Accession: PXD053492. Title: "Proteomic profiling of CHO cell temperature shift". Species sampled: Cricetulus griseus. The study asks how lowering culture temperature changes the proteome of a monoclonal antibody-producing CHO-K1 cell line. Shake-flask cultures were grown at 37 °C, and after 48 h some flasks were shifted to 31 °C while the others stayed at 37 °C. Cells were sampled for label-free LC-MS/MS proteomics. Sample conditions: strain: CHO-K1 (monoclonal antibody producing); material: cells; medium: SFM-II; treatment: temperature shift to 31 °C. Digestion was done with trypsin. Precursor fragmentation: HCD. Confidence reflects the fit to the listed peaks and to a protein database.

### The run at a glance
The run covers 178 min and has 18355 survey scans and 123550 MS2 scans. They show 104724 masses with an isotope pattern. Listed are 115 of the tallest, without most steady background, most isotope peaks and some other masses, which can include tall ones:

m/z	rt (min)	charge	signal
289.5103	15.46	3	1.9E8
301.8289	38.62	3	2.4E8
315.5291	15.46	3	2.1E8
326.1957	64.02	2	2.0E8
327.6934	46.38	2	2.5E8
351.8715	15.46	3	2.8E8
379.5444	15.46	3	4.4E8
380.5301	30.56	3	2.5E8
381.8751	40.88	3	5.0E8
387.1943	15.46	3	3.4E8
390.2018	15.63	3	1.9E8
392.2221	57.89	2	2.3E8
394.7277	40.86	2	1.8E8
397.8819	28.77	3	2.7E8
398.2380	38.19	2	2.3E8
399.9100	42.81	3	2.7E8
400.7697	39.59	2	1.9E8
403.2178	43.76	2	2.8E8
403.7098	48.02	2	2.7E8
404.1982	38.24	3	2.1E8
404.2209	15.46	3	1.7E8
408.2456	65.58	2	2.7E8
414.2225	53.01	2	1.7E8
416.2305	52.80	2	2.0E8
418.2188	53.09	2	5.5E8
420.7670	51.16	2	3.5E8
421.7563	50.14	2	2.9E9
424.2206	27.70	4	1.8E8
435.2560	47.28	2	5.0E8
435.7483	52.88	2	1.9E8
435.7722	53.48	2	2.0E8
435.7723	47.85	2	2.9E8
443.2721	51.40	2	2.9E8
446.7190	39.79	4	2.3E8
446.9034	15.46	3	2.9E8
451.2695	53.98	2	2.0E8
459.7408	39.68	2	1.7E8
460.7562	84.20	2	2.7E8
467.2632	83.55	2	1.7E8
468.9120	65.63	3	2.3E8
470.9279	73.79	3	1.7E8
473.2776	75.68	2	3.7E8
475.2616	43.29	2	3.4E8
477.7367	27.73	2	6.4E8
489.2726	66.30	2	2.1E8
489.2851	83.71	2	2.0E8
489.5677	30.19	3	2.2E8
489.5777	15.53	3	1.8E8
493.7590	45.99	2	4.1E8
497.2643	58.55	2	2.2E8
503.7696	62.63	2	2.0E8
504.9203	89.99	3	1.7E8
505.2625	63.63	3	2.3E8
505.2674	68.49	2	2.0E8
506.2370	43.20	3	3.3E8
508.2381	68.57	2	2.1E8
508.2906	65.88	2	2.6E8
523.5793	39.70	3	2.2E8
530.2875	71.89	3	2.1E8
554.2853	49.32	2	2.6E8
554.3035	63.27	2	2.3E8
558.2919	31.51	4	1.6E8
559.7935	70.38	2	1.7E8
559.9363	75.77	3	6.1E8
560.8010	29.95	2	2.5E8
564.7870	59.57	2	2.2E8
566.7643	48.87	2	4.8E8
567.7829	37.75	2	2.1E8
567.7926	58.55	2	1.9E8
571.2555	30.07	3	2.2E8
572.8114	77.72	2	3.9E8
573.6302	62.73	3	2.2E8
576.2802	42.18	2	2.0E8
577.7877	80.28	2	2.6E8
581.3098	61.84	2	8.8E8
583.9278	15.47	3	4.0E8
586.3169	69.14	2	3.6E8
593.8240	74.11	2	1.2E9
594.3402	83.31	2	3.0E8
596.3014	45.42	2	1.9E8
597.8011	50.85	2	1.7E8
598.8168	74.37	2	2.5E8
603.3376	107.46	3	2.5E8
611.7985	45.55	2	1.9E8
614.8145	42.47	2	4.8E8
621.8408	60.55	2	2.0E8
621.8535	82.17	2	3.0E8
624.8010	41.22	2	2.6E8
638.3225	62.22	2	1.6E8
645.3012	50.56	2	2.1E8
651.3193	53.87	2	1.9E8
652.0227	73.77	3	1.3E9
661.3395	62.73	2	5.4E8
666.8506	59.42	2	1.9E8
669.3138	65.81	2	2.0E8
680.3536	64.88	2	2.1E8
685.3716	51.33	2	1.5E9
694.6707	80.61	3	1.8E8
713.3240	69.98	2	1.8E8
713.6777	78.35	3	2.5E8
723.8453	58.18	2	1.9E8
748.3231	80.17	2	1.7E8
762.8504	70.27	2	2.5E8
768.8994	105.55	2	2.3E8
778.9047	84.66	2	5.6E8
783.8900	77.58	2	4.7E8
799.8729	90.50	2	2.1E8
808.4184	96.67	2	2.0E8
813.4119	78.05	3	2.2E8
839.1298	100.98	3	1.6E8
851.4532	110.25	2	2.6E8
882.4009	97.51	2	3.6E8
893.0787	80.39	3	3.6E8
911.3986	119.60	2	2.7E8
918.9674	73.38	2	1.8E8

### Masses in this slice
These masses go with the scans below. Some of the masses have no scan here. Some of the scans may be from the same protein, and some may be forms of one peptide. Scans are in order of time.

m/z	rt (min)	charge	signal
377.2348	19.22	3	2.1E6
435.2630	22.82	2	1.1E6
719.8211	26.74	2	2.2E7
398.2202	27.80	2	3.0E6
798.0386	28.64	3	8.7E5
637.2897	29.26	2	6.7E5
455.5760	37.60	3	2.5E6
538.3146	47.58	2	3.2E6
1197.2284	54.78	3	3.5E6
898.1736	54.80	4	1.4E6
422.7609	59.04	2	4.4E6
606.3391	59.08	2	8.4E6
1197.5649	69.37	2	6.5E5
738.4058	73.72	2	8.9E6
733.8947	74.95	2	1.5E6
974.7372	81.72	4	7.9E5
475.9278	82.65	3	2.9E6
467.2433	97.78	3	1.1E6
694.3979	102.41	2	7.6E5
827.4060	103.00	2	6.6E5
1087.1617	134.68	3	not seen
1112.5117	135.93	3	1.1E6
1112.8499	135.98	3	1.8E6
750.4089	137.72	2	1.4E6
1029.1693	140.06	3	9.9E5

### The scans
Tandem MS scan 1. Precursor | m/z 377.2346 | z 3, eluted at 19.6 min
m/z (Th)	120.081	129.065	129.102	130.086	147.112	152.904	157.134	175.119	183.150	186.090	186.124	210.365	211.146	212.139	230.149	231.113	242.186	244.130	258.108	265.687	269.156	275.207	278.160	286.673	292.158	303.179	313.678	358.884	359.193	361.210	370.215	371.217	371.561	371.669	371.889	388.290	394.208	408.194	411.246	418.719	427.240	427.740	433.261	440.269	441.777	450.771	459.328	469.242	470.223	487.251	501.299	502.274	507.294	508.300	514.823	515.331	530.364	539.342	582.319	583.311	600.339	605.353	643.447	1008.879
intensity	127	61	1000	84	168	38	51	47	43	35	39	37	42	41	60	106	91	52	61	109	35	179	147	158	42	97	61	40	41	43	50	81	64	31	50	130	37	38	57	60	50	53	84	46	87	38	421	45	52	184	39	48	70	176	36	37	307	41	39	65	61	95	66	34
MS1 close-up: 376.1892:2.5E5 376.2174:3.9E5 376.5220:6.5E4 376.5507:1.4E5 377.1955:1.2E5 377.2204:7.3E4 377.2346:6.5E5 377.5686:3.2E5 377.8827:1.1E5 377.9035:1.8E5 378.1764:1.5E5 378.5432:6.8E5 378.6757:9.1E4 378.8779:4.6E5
Leading candidate: TKEQLAALKK [confident]
Peak identities: 147.112: y1; 275.207: y2; 388.290: y3; 459.328: y4; 530.364: y5; 265.687: y5++; 643.447: y6; 450.771: y8++; 514.823: y9++; 230.149: b2; 359.193: b3; 487.251: b4; 244.130: b4++; 600.339: b5; 129.102: y1-H2O; 130.086: y1-NH3; 441.777: y8-H2O++; 212.139: b2-H2O; 469.242: b4-H2O; 470.223: b4-NH3; 582.319: b5-H2O; 583.311: b5-NH3; 292.158: b5-NH3++; 371.561: prec-NH3+++; 242.186: internal LK; 258.108: internal EQ

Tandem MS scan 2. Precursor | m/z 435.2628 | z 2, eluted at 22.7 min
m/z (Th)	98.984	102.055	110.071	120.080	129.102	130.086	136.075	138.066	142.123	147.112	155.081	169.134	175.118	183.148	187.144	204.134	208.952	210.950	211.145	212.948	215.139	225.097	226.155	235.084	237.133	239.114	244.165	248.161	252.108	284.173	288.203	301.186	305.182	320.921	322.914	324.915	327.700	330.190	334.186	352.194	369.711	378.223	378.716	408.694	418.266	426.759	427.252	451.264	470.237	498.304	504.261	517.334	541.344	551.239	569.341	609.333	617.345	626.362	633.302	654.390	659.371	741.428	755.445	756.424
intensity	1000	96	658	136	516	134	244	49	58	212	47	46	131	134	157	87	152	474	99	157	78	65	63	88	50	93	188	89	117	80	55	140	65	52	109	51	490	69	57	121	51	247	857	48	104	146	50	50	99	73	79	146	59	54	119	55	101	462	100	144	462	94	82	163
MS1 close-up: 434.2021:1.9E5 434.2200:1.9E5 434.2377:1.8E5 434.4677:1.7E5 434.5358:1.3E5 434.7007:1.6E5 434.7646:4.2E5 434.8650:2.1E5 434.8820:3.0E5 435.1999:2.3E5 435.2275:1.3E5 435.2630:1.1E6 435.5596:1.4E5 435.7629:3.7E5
Leading candidate: RVELAGPK [fairly confident]
Peak identities: 147.112: y1; 244.165: y2; 301.186: y3; 498.304: b4; 569.341: b5; 626.362: b6; 129.102: y1-H2O; 130.086: y1-NH3; 226.155: y2-H2O; 609.333: b6-NH3; 541.344: a5; 102.055: immonium E

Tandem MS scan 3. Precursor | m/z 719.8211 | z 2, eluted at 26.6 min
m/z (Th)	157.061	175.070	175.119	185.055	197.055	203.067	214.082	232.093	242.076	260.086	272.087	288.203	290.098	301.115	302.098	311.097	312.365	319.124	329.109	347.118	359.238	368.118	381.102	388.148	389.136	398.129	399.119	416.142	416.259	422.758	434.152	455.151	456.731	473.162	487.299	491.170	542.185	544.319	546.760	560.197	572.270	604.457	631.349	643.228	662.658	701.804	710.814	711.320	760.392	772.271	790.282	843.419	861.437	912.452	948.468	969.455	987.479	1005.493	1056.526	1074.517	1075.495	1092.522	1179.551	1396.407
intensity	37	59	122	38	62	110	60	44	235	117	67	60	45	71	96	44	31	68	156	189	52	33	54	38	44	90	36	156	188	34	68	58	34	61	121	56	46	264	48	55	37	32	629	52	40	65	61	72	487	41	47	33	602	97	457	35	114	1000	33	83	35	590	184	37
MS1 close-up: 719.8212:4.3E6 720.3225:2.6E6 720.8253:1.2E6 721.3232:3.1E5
Leading candidate: GSDSSGSTESGAGAIR [confident]
Peak identities: 175.119: y1; 288.203: y2; 359.238: y3; 416.259: y4; 487.299: y5; 544.319: y6; 631.349: y7; 760.392: y8; 861.437: y9; 948.468: y10; 1005.493: y11; 1092.522: y12; 546.760: y12++; 1179.551: y13; 260.086: b3; 347.118: b4; 434.152: b5; 491.170: b6; 843.419: y9-H2O; 987.479: y11-H2O; 1074.517: y12-H2O; 1075.495: y12-NH3; 242.076: b3-H2O; 329.109: b4-H2O; 416.142: b5-H2O; 473.162: b6-H2O; 560.197: b7-H2O; 790.282: b9-H2O; 232.093: a3; 319.124: a4; 710.814: prec-H2O++; 157.061: internal SS-H2O; 175.070: internal SS; 185.055: internal SD-H2O; 203.067: internal SD; 272.087: internal SDS-H2O; 290.098: internal SDS; 711.320: prec-H2O++ isotope

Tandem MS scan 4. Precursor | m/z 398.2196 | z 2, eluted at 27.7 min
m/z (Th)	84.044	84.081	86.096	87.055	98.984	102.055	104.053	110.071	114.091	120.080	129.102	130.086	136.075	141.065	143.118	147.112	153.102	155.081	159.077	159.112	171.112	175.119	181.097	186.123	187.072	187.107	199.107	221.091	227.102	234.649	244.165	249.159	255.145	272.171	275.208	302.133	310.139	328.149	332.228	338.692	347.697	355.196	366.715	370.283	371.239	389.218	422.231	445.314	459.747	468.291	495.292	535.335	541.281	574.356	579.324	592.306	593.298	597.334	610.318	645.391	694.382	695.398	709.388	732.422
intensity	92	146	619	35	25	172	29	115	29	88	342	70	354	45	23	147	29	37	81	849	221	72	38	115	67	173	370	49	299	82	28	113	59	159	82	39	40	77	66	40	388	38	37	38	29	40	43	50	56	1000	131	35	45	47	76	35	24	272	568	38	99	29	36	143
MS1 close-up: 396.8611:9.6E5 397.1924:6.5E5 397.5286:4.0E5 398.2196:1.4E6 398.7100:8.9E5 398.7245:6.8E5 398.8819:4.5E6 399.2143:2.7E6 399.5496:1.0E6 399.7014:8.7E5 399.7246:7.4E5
Leading candidate: TPEPVPR [confident]
Peak identities: 175.119: y1; 272.171: y2; 371.239: y3; 468.291: y4; 234.649: y4++; 597.334: y5; 694.382: y6; 347.697: y6++; 199.107: b2; 328.149: b3; 255.145: y2-NH3; 579.324: y5-H2O; 338.692: y6-H2O++; 181.097: b2-H2O; 310.139: b3-H2O; 171.112: a2; 389.218: prec-H2O++; 84.044: immonium E-H2O; 102.055: immonium E
Probable co-eluting peptide: IYGESAEAVKK (3+), giving 147.112: y1; 275.208: y2; 445.314: y4; 574.356: y5; 645.391: y6; 732.422: y7

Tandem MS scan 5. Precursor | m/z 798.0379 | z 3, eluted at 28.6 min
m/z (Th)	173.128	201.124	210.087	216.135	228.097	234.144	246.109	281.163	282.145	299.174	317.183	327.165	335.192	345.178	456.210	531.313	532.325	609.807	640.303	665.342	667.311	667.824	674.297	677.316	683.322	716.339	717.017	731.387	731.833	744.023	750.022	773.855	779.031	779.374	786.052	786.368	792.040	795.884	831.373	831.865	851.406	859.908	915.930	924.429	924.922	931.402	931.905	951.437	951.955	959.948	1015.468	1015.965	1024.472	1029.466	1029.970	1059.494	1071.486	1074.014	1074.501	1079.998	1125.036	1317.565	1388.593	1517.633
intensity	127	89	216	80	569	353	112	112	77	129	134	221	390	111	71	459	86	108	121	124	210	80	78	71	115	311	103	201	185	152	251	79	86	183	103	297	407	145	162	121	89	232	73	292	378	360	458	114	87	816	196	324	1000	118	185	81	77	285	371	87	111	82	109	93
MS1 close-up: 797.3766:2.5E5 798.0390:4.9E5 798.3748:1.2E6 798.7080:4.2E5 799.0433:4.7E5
Leading candidate: GSTVEAEQKEDRSEDAEPVTSK [confident]
Peak identities: 234.144: y2; 335.192: y3; 531.313: y5; 731.387: y7; 609.807: y11++; 667.311: y12++; 731.833: y13++; 795.884: y14++; 859.908: y15++; 924.429: y16++; 959.948: y17++; 1024.472: y18++; 1074.014: y19++; 716.339: y19+++; 750.022: y20+++; 779.031: y21+++; 246.109: b3; 345.178: b4; 674.297: b7; 1059.494: b10; 773.855: b14++; 831.373: b15++; 931.402: b17++; 1029.466: b19++; 1079.998: b20++; 216.135: y2-H2O; 317.183: y3-H2O; 851.406: y15-NH3++; 915.930: y16-NH3++; 951.437: y17-NH3++; 1015.468: y18-H2O++; 1015.965: y18-NH3++; 228.097: b3-H2O; 327.165: b4-H2O; 456.210: b5-H2O; 1071.486: b20-NH3++; 792.040: prec-H2O+++; 173.128: internal TV-CO; 201.124: internal TV; 931.905: b17++ isotope; 1029.970: b19++ isotope

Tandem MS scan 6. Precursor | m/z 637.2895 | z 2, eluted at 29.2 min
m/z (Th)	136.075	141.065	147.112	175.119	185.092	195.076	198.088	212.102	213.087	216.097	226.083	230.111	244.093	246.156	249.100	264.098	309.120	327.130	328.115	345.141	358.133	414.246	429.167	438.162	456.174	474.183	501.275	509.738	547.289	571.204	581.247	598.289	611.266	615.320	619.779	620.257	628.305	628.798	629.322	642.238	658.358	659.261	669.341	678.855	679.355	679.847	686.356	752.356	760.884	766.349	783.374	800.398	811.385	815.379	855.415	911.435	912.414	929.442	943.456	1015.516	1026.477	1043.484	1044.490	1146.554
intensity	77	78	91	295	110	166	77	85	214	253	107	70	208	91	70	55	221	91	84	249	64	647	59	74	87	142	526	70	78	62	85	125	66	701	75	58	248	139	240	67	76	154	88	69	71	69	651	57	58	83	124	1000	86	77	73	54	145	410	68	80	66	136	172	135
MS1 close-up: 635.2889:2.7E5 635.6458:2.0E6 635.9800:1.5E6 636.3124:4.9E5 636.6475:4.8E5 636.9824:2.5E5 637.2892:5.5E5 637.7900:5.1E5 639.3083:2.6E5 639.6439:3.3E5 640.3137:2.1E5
Leading candidate: [Acetyl]-STNENANSPAAR [confident]
Peak identities: 175.119: y1; 246.156: y2; 414.246: y4; 501.275: y5; 615.320: y6; 686.356: y7; 800.398: y8; 929.442: y9; 1043.484: y10; 345.141: b3; 474.183: b4; 659.261: b6; 598.289: y6-NH3; 783.374: y8-NH3; 911.435: y9-H2O; 912.414: y9-NH3; 213.087: b2-H2O; 327.130: b3-H2O; 328.115: b3-NH3; 456.174: b4-H2O; 571.204: b5-NH3; 642.238: b6-NH3; 185.092: internal SP; 198.088: internal TN-H2O; 216.097: internal TN; 226.083: internal NE-H2O; 244.093: internal NE; 358.133: internal NEN; 1044.490: y10 isotope

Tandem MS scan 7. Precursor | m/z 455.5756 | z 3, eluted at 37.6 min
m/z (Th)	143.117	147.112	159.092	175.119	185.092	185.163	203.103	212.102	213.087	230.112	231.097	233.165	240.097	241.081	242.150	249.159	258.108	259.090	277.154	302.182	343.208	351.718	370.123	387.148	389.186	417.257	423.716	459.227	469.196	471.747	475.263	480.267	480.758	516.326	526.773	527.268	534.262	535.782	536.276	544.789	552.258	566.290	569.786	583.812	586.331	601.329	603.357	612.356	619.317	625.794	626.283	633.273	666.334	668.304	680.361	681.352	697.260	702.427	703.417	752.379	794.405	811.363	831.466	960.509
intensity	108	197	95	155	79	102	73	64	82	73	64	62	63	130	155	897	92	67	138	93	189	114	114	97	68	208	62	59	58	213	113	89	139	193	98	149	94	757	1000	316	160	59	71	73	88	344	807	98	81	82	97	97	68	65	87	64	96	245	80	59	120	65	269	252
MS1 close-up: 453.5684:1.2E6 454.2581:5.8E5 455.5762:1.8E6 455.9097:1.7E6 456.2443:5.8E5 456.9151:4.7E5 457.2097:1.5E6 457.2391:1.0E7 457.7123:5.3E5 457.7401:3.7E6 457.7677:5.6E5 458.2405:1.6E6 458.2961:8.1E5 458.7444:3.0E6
Leading candidate: YLQEEVSVNRK [confident]
Peak identities: 147.112: y1; 417.257: y3; 516.326: y4; 603.357: y5; 302.182: y5++; 702.427: y6; 351.718: y6++; 831.466: y7; 960.509: y8; 480.758: y8++; 544.789: y9++; 601.329: y10++; 277.154: b2; 534.262: b4; 586.331: y5-NH3; 535.782: y9-H2O++; 536.276: y9-NH3++; 249.159: a2; 230.112: internal QE-CO; 231.097: internal EE-CO; 240.097: internal QE-H2O; 241.081: internal EE-H2O; 242.150: internal LQ; 258.108: internal QE; 259.090: internal EE; 387.148: internal QEE

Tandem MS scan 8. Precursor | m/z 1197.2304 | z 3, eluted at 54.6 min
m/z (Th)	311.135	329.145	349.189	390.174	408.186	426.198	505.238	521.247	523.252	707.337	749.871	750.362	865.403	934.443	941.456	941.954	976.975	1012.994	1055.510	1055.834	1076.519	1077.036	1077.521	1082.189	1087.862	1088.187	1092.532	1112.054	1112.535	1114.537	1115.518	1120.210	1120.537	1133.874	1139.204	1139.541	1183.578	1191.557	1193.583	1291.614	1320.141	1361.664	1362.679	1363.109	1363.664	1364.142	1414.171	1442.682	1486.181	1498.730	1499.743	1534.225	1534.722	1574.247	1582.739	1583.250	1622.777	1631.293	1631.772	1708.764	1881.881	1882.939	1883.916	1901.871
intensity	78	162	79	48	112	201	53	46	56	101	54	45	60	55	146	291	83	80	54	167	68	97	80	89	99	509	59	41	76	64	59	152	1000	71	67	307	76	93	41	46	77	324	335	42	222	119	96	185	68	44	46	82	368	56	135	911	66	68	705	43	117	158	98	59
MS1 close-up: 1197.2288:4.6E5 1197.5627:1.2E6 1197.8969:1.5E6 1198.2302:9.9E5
Leading candidate: SSGPPPPSGTSGSEAAAGAAAPASQHPATGTGAVQTEAMK [fairly confident]
Peak identities: 349.189: y3; 1092.532: y11; 1193.583: y12; 1361.664: y14; 1498.730: y15; 749.871: y15++; 1881.881: y19; 941.456: y19++; 976.975: y20++; 1076.519: y23++; 1112.054: y24++; 1534.225: y34++; 1582.739: y35++; 1631.293: y36++; 1139.204: y38+++; 329.145: b4; 426.198: b5; 523.252: b6; 707.337: b8; 865.403: b10; 1708.764: b21; 1574.247: y35-NH3++; 1622.777: y36-NH3++; 311.135: b4-H2O; 408.186: b5-H2O; 505.238: b6-H2O; 934.443: b11-H2O; 1191.557: prec-NH3+++; 521.247: internal PASQH; 941.954: y19++ isotope; 1362.679: y14 isotope; 1499.743: y15 isotope

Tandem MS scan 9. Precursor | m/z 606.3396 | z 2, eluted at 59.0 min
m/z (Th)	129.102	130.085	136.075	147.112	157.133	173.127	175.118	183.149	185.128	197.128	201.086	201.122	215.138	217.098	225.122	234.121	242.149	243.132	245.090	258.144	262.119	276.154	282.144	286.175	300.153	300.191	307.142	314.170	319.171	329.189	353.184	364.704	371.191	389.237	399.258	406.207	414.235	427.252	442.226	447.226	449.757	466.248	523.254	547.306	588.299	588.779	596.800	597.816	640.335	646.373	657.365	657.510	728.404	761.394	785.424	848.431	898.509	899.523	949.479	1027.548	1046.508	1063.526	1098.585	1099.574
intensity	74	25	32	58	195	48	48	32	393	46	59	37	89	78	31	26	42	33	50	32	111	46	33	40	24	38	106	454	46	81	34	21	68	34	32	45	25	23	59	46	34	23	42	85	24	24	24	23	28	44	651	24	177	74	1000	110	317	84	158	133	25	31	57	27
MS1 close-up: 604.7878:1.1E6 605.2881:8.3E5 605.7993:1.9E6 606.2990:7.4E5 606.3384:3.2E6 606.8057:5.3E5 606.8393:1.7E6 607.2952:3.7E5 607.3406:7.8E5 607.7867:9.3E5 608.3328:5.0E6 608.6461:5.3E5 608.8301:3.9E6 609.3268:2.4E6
Leading candidate: LAEIGAPIQGSR [confident]
Peak identities: 175.118: y1; 319.171: y3; 447.226: y4; 657.365: y6; 329.189: y6++; 728.404: y7; 364.704: y7++; 785.424: y8; 898.509: y9; 449.757: y9++; 1027.548: y10; 1098.585: y11; 185.128: b2; 314.170: b3; 427.252: b4; 640.335: y6-NH3; 157.133: a2; 286.175: a3; 399.258: a4; 201.086: internal AE; 215.138: internal EI-CO; 225.122: internal EI-H2O; 242.149: internal IQ; 243.132: internal EI; 282.144: internal EIG-H2O; 300.153: internal EIG; 371.191: internal AEIG
Probable co-eluting peptide: FNTSDVSAIEK (2+), giving 147.112: y1; 262.119: b2; 276.154: y2; 389.237: y3; 547.306: y5; 646.373: y6; 848.431: y8; 949.479: y9; 1063.526: y10

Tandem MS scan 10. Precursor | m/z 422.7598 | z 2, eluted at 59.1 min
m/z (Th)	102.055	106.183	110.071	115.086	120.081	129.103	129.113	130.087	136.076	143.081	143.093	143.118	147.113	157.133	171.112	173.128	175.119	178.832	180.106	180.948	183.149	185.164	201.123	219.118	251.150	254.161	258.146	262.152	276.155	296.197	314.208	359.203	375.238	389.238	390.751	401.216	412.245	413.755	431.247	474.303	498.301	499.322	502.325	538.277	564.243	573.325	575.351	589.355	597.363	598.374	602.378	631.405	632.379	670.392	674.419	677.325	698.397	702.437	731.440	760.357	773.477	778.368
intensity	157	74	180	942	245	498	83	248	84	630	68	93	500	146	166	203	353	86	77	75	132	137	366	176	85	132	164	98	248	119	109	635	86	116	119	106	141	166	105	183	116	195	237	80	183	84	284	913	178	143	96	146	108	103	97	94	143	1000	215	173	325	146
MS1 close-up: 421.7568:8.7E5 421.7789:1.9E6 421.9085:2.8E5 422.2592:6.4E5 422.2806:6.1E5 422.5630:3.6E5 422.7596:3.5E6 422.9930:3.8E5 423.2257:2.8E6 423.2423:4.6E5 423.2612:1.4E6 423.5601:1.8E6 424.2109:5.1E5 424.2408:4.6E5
Leading candidate: AALSLIEK [confident]
Peak identities: 147.113: y1; 276.155: y2; 389.238: y3; 502.325: y4; 589.355: y5; 702.437: y6; 773.477: y7; 143.081: b2; 129.103: y1-H2O; 130.087: y1-NH3; 258.146: y2-H2O; 115.086: a2; 413.755: prec-H2O++; 173.128: internal LS-CO; 201.123: internal LS; 296.197: internal LSL-H2O; 314.208: internal LSL; 102.055: immonium E

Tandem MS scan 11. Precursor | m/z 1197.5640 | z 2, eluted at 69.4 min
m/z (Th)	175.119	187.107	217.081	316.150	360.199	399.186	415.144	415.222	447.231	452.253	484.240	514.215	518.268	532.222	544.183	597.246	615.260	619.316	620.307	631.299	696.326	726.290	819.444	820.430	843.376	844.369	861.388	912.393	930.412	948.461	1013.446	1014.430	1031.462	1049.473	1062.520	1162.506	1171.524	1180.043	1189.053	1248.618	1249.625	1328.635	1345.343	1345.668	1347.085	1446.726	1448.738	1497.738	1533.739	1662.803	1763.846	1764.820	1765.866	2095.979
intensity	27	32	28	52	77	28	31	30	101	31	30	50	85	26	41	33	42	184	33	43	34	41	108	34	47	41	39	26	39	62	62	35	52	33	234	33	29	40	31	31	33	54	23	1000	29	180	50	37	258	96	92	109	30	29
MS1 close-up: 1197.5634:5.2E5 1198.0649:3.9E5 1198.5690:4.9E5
Leading candidate: VSIDSETESTPSVNESITASGQR [confident]
Peak identities: 175.119: y1; 360.199: y3; 447.231: y4; 518.268: y5; 619.316: y6; 819.444: y8; 948.461: y9; 1062.520: y10; 1248.618: y12; 1345.668: y13; 1446.726: y14; 1533.739: y15; 1662.803: y16; 1763.846: y17; 187.107: b2; 415.222: b4; 631.299: b6; 861.388: b8; 1049.473: b10; 1328.635: y13-NH3; 484.240: b5-H2O; 843.376: b8-H2O; 930.412: b9-H2O; 1031.462: b10-H2O; 1189.053: prec-NH3++; 217.081: internal SE; 316.150: internal SID; 1249.625: y12 isotope

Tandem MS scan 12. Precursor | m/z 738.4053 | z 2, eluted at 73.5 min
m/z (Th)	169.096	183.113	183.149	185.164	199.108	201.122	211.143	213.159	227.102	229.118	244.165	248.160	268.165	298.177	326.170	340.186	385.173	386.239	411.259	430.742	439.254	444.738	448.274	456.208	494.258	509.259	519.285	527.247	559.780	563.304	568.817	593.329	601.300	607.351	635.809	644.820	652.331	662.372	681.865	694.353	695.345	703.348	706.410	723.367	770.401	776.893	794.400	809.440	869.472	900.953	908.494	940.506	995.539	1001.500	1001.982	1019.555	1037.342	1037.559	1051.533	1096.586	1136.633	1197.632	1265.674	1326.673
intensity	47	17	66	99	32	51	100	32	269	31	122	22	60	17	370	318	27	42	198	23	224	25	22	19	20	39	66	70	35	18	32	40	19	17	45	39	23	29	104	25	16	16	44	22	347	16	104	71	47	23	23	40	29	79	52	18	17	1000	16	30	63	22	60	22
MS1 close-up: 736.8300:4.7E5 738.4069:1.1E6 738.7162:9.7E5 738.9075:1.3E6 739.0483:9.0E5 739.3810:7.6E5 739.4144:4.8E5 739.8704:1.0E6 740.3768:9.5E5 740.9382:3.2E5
Leading candidate: IPEVPAVPATDAAPK [confident]
Peak identities: 244.165: y2; 386.239: y4; 770.401: y8; 869.472: y9; 940.506: y10; 1037.559: y11; 519.285: y11++; 1136.633: y12; 568.817: y12++; 1265.674: y13; 681.865: y14++; 211.143: b2; 340.186: b3; 439.254: b4; 706.410: b7; 298.177: y3-NH3; 1019.555: y11-H2O; 183.149: a2; 411.259: a4; 169.096: internal PA; 199.108: internal PE-CO; 201.122: internal EV-CO; 227.102: internal PE; 229.118: internal EV; 268.165: internal VPA; 326.170: internal PEV; 385.173: internal PATD; 456.208: internal PATDA; 494.258: internal PEVPA; 527.247: internal PATDAA; 593.329: internal PEVPAV

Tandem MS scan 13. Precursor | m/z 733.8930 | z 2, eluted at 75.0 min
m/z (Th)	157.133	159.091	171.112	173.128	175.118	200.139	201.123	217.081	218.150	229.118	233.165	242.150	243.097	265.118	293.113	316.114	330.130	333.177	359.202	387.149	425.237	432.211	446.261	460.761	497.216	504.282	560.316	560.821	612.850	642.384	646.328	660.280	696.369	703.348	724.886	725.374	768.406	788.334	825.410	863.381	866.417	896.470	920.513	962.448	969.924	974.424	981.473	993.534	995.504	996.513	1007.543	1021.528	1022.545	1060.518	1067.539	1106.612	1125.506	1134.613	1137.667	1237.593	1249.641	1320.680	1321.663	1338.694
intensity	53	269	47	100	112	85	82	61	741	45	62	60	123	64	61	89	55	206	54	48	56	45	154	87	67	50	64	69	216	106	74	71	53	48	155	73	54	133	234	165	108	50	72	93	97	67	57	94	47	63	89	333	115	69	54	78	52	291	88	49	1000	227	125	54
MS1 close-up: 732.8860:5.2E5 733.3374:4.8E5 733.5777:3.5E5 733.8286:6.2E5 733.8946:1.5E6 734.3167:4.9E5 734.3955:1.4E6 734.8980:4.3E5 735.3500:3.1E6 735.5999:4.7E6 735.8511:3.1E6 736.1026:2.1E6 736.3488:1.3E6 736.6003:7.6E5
Leading candidate: [Acetyl]-AESPLREPVLDAK [confident]
Peak identities: 218.150: y2; 333.177: y3; 446.261: y4; 642.384: y6; 1137.667: y10; 612.850: y11++; 243.097: b2; 330.130: b3; 696.369: b6; 825.410: b7; 1021.528: b9; 1134.613: b10; 1249.641: b11; 1320.680: b12; 200.139: y2-H2O; 201.123: y2-NH3; 560.821: y10-NH3++; 993.534: a9; 724.886: prec-H2O++; 217.081: internal ES; 229.118: internal LD; 425.237: internal PVLD

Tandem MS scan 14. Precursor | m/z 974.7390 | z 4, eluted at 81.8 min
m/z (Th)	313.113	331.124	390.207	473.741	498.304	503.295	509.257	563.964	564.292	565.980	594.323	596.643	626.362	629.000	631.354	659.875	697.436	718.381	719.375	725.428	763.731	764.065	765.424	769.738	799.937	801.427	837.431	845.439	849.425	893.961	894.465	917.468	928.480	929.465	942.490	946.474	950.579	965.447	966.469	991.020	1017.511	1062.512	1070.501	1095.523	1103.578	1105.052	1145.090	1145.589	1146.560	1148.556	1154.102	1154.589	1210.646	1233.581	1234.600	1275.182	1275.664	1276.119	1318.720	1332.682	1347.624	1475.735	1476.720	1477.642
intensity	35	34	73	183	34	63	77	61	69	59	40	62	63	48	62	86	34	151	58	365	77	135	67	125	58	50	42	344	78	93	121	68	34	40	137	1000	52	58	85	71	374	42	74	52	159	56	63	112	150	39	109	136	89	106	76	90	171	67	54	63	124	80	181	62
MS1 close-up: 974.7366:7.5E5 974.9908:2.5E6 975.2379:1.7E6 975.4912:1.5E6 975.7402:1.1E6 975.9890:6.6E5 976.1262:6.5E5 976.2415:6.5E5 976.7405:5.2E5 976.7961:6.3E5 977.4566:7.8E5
Leading candidate: RVEIQVPKPAEAPNC[Carbamidomethyl]PPPPQTLENSEAPMSQLQSR [confident]
Peak identities: 390.207: y3; 503.295: y4; 631.354: y5; 718.381: y6; 849.425: y7; 946.474: y8; 473.741: y8++; 1017.511: y9; 509.257: y9++; 1146.560: y10; 1233.581: y11; 1347.624: y12; 498.304: b4; 626.362: b5; 725.428: b6; 950.579: b8; 659.875: b12++; 765.424: b14++; 845.439: b15++; 563.964: b15+++; 893.961: b16++; 942.490: b17++; 991.020: b18++; 1103.578: b20++; 1154.102: b21++; 769.738: b21+++; 1210.646: b22++; 1275.182: b23++; 917.468: b25+++; 1475.735: b27++; 928.480: y8-H2O; 929.465: y8-NH3; 1095.523: y20-NH3++; 1145.090: b21-H2O++; 1145.589: b21-NH3++; 697.436: a6; 313.113: internal ENS-H2O; 331.124: internal ENS; 594.323: internal PKPAEA; 894.465: b16++ isotope

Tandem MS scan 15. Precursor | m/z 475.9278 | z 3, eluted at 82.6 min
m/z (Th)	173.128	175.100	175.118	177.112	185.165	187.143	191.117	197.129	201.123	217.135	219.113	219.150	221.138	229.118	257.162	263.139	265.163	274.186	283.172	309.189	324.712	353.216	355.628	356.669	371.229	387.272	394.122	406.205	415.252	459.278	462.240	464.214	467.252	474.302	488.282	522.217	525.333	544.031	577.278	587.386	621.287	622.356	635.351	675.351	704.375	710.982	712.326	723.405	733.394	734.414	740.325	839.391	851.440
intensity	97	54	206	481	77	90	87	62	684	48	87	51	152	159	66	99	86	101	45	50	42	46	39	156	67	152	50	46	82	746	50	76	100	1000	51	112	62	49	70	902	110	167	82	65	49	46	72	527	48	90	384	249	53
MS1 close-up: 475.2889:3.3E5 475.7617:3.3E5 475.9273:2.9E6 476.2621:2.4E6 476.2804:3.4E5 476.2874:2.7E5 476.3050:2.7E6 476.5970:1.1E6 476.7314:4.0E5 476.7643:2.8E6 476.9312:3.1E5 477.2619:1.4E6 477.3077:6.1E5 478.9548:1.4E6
Leading candidate: AFKDDYVISLVR [confident]
Peak identities: 175.118: y1; 274.186: y2; 387.272: y3; 474.302: y4; 587.386: y5; 219.113: b2; 462.240: b4; 740.325: b6; 839.391: b7; 257.162: y2-NH3; 191.117: a2; 712.326: a6; 394.122: internal DDY; 522.217: internal KDDY

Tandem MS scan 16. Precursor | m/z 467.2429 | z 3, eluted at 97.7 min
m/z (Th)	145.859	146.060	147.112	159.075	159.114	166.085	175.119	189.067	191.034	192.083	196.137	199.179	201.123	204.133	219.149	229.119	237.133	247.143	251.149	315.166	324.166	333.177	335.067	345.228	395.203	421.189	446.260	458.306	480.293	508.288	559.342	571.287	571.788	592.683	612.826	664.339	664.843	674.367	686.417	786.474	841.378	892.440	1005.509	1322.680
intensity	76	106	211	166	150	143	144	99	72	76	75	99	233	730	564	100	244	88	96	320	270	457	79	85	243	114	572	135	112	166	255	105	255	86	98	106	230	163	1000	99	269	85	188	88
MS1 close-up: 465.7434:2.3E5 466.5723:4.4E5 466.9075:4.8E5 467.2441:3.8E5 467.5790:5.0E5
Leading candidate: ASVHLW[Dioxidation]DLLEGK [fairly confident]
Peak identities: 147.112: y1; 204.133: y2; 333.177: y3; 446.260: y4; 559.342: y5; 674.367: y6; 892.440: y7; 1005.509: y8; 571.788: y9++; 664.843: y11++; 159.075: b2; 395.203: b4; 508.288: b5; 841.378: b7; 421.189: b7++; 315.166: y3-H2O; 612.826: y10-NH3++; 480.293: a5; 201.123: internal DL-CO; 229.119: internal DL; 237.133: internal VH; 251.149: internal HL; 324.166: internal SVH

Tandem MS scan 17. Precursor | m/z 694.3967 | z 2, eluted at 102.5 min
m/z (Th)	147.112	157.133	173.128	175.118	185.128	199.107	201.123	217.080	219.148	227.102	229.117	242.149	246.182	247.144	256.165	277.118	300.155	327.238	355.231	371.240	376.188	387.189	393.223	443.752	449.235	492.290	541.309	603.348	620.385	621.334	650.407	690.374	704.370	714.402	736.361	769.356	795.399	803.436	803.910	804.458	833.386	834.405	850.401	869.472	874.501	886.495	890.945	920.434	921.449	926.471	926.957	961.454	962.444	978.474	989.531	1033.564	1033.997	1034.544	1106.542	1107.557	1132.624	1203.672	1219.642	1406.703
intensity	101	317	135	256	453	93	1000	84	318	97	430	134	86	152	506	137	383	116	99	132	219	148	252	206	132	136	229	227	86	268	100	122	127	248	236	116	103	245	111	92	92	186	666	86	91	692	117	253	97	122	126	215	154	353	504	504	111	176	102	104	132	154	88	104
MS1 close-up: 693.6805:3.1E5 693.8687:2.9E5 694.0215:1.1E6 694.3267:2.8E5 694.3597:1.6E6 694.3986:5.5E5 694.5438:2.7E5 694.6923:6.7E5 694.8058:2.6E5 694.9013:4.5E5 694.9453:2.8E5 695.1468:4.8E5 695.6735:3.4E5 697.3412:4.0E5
Leading candidate: ALAVFPNLLTNSK [confident]
Peak identities: 147.112: y1; 449.235: y4; 886.495: y8; 443.752: y8++; 1033.564: y9; 1132.624: y10; 1203.672: y11; 185.128: b2; 256.165: b3; 355.231: b4; 869.472: y8-NH3; 157.133: a2; 327.238: a4

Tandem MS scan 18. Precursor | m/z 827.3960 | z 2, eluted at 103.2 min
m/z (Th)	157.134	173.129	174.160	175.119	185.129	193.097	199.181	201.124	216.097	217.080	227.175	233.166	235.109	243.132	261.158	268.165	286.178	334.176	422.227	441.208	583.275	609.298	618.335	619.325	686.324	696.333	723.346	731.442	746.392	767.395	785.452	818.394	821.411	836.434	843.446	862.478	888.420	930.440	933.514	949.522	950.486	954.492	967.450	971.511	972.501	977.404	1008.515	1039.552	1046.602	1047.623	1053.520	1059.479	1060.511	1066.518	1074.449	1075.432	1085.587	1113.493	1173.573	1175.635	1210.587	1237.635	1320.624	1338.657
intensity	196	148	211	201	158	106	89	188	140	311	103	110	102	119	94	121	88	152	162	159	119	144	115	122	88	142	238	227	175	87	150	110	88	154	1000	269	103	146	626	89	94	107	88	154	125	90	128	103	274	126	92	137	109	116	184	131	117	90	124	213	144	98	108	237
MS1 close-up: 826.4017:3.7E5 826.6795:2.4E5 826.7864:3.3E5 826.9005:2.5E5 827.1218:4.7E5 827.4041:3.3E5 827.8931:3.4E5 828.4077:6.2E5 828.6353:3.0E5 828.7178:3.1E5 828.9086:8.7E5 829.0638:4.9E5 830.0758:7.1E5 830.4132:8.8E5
Leading candidate: SEVTC[Carbamidomethyl]QLIDFQWK [fairly confident]
Peak identities: 723.346: y5; 836.434: y6; 949.522: y7; 1338.657: y10; 217.080: b2; 1320.624: y10-H2O; 818.394: prec-H2O++

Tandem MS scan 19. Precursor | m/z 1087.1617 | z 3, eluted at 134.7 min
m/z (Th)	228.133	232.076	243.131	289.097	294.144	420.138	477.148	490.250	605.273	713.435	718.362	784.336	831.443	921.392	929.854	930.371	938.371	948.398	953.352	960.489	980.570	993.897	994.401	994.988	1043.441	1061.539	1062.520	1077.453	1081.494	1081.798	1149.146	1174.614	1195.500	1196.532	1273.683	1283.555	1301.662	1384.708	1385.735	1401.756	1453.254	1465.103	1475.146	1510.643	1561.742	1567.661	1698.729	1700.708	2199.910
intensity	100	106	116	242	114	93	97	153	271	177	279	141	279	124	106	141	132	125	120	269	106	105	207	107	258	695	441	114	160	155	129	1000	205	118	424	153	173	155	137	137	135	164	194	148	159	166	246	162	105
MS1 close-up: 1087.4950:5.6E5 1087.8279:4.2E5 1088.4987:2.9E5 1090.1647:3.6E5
Leading candidate: ISNDC[Carbamidomethyl]PEHLESIDGMC[Carbamidomethyl]QVLTELIDDEVK [fairly confident]
Peak identities: 490.250: y4; 605.273: y5; 718.362: y6; 831.443: y7; 960.489: y8; 1061.539: y9; 1174.614: y10; 1273.683: y11; 1401.756: y12; 1195.500: b10; 1510.643: b13; 1567.661: b14; 784.336: b14++; 1698.729: b15; 993.897: b17++; 1043.441: b18++; 1384.708: y12-NH3; 1081.494: prec-NH3+++; 228.133: internal QV; 289.097: internal C[Carbamidomethyl]Q; 420.138: internal MC[Carbamidomethyl]Q; 994.401: b17++ isotope

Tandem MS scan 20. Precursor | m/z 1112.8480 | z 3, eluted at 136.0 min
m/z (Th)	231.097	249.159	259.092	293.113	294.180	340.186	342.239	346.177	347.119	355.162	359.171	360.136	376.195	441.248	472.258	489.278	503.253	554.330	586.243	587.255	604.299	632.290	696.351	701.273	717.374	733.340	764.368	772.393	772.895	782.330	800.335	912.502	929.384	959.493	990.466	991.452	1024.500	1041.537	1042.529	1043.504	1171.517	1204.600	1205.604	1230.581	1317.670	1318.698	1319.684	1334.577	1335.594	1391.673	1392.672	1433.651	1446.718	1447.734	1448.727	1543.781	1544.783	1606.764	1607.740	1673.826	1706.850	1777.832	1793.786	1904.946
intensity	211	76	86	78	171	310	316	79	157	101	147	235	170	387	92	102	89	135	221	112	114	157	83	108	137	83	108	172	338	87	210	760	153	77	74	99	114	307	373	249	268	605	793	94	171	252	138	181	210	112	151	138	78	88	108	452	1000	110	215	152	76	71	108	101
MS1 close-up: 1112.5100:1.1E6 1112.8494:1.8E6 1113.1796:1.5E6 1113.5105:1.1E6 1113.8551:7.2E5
Leading candidate: no reliable match

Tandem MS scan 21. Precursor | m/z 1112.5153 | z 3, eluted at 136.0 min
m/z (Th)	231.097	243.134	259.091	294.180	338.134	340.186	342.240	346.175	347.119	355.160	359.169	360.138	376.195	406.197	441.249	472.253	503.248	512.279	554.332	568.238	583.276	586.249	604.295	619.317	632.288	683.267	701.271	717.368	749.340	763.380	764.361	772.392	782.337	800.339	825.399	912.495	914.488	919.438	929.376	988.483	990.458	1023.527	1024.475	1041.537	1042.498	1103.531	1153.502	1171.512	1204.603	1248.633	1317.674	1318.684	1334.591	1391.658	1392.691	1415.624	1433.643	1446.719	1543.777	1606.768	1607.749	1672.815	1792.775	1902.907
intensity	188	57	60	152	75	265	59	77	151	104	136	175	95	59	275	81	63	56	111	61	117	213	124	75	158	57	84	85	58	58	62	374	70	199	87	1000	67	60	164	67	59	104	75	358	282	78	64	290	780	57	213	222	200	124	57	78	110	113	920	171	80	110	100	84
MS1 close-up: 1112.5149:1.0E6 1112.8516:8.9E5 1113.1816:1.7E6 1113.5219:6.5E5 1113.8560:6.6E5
Leading candidate: GSDSPAADVEIEYVTEEPEIYEPNFIFFK [confident]
Peak identities: 294.180: y2; 441.249: y3; 554.332: y4; 912.495: y7; 1041.537: y8; 1204.603: y9; 1317.674: y10; 1446.719: y11; 1543.777: y12; 772.392: y12++; 1672.815: y13; 1902.907: y15; 347.119: b4; 586.249: b7; 701.271: b8; 800.339: b9; 929.376: b10; 1171.512: b12; 1334.591: b13; 1433.643: b14; 1792.775: b17; 1023.527: y8-H2O; 763.380: y12-H2O++; 568.238: b7-H2O; 683.267: b8-H2O; 782.337: b9-H2O; 1153.502: b12-H2O; 1415.624: b14-H2O; 231.097: internal TE; 243.134: internal EI; 259.091: internal EE; 340.186: internal PEI; 355.160: internal PAAD; 359.169: internal PNF; 360.138: internal TEE; 406.197: internal IEY; 472.253: internal PNFI; 503.248: internal PEIY; 632.288: internal PEIYE; 1318.684: y10 isotope

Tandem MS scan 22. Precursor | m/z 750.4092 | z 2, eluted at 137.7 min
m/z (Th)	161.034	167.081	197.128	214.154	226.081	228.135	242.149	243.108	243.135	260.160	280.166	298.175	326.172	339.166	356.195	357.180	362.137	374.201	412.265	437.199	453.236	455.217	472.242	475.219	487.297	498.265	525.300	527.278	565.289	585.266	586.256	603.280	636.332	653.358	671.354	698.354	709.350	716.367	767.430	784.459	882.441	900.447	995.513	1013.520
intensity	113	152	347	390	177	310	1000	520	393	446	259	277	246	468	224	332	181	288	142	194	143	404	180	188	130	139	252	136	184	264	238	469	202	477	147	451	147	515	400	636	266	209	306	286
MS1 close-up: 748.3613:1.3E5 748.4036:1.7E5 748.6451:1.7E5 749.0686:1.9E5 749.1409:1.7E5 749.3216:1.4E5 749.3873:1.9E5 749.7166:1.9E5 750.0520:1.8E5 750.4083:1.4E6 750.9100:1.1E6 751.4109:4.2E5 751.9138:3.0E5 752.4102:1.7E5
Leading candidate: QLTEMLPSILNQL [confident]
Peak identities: 260.160: y2; 374.201: y3; 487.297: y4; 784.459: y7; 242.149: b2; 472.242: b4; 603.280: b5; 716.367: b6; 900.447: b8; 1013.520: b9; 243.135: y2-NH3; 356.195: y3-H2O; 357.180: y3-NH3; 767.430: y7-NH3; 326.172: b3-NH3; 455.217: b4-NH3; 585.266: b5-H2O; 586.256: b5-NH3; 698.354: b6-H2O; 882.441: b8-H2O; 995.513: b9-H2O; 214.154: a2; 228.135: internal LN; 243.108: internal NQ; 280.166: internal LPS-H2O; 298.175: internal LPS; 362.137: internal TEM; 475.219: internal LTEM; 525.300: internal PSILN; 653.358: internal PSILNQ

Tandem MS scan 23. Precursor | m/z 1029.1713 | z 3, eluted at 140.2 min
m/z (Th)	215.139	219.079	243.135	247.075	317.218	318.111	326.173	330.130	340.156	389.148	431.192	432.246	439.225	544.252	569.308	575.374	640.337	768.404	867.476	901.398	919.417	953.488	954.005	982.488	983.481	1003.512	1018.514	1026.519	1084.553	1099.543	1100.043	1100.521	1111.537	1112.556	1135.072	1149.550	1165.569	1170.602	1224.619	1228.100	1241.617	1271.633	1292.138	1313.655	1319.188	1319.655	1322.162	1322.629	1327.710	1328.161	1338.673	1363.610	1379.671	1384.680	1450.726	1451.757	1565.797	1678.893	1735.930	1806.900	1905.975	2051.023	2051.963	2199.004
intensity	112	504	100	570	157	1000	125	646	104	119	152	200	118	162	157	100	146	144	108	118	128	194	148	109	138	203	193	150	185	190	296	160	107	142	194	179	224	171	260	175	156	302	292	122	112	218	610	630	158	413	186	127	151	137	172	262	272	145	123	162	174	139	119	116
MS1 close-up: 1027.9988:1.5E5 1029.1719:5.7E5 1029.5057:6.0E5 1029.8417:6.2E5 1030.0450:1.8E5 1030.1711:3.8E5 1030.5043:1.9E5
Leading candidate: AEEITSDATYVVQDLATLFDELQKEEK [fairly confident]
Peak identities: 1018.514: y8; 1165.569: y9; 1379.671: y11; 1450.726: y12; 1806.900: y15; 1905.975: y16; 953.488: y16++; 1084.553: y18++; 1135.072: y19++; 1170.602: y20++; 1228.100: y21++; 1271.633: y22++; 1322.162: y23++; 330.130: b3; 544.252: b5; 1313.655: y23-NH3++; 2051.023: b19-NH3

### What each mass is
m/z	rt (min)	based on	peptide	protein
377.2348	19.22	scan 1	TKEQLAALKK	Atp5if1
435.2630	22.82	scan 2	RVELAGPK	Septin9
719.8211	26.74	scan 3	GSDSSGSTESGAGAIR	Atp5if1
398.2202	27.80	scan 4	TPEPVPR	Septin9
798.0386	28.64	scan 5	GSTVEAEQKEDRSEDAEPVTSK	Protein enabled homolog (A0A8C2QHJ9)
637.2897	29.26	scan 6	[Acetyl]-STNENANSPAAR	Kpna2
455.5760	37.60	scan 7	YLQEEVSVNRK	Septin9
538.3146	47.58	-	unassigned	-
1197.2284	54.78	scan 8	SSGPPPPSGTSGSEAAAGAAAPASQHPATGTGAVQTEAMK	Caprin1
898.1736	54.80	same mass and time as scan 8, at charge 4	SSGPPPPSGTSGSEAAAGAAAPASQHPATGTGAVQTEAMK	Caprin1
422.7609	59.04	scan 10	AALSLIEK	Kpna2
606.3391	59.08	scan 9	LAEIGAPIQGSR	Sf3b2
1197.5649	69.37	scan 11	VSIDSETESTPSVNESITASGQR	Rnmt
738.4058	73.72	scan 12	IPEVPAVPATDAAPK	Septin9
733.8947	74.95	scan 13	[Acetyl]-AESPLREPVLDAK	Commd6
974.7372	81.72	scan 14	RVEIQVPKPAEAPNC[Carbamidomethyl]PPPPQTLENSEAPMSQLQSR	Septin9
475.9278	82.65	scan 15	AFKDDYVISLVR	Mrpl39
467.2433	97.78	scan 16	ASVHLW[Dioxidation]DLLEGK	Caprin1
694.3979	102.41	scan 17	ALAVFPNLLTNSK	Kpna2
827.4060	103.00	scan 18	SEVTC[Carbamidomethyl]QLIDFQWK	Commd6
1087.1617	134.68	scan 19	ISNDC[Carbamidomethyl]PEHLESIDGMC[Carbamidomethyl]QVLTELIDDEVK	Lyplal1
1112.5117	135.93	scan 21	GSDSPAADVEIEYVTEEPEIYEPNFIFFK	Sf3b2
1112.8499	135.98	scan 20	unassigned	-
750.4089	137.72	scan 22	QLTEMLPSILNQL	Transcription factor BTF3 (G3I0G1)
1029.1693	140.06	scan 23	AEEITSDATYVVQDLATLFDELQKEEK	Heatr1

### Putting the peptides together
- Scans 1 and 3: 2 peptides of ATPase inhibitor, mitochondrial (Atp5if1, G3H1Z3). These scans cover residues 26-41 and 63-72 of its 106 residues.
- Scans 2, 4, 7, 12 and 14: 5 peptides of Septin-9 (Septin9, A0A9J7JUL8). These scans cover residues 114-121, 165-171, 195-244 and 410-420 of its 606 residues.
- Scans 6, 10 and 17: 3 peptides of Importin subunit alpha (Kpna2, G3HCT1). These scans cover residues 2-13, 336-348 and 487-494 of its 529 residues.
- Scans 8 and 16: 2 peptides of Caprin-1 isoform X2 (Caprin1, A0A9J7JVV4). These scans cover residues 14-53 and 208-219 of its 707 residues.
- Scans 9 and 21: 2 peptides of Splicing factor 3B subunit 2 isoform X1 (Sf3b2, A0A8C2MC79). These scans cover residues 36-47 and 342-370 of its 878 residues.
- Scans 13 and 18: 2 peptides of COMM domain-containing protein 6 (Commd6, A0A8C2MZI9). These scans cover residues 2-27 of its 87 residues.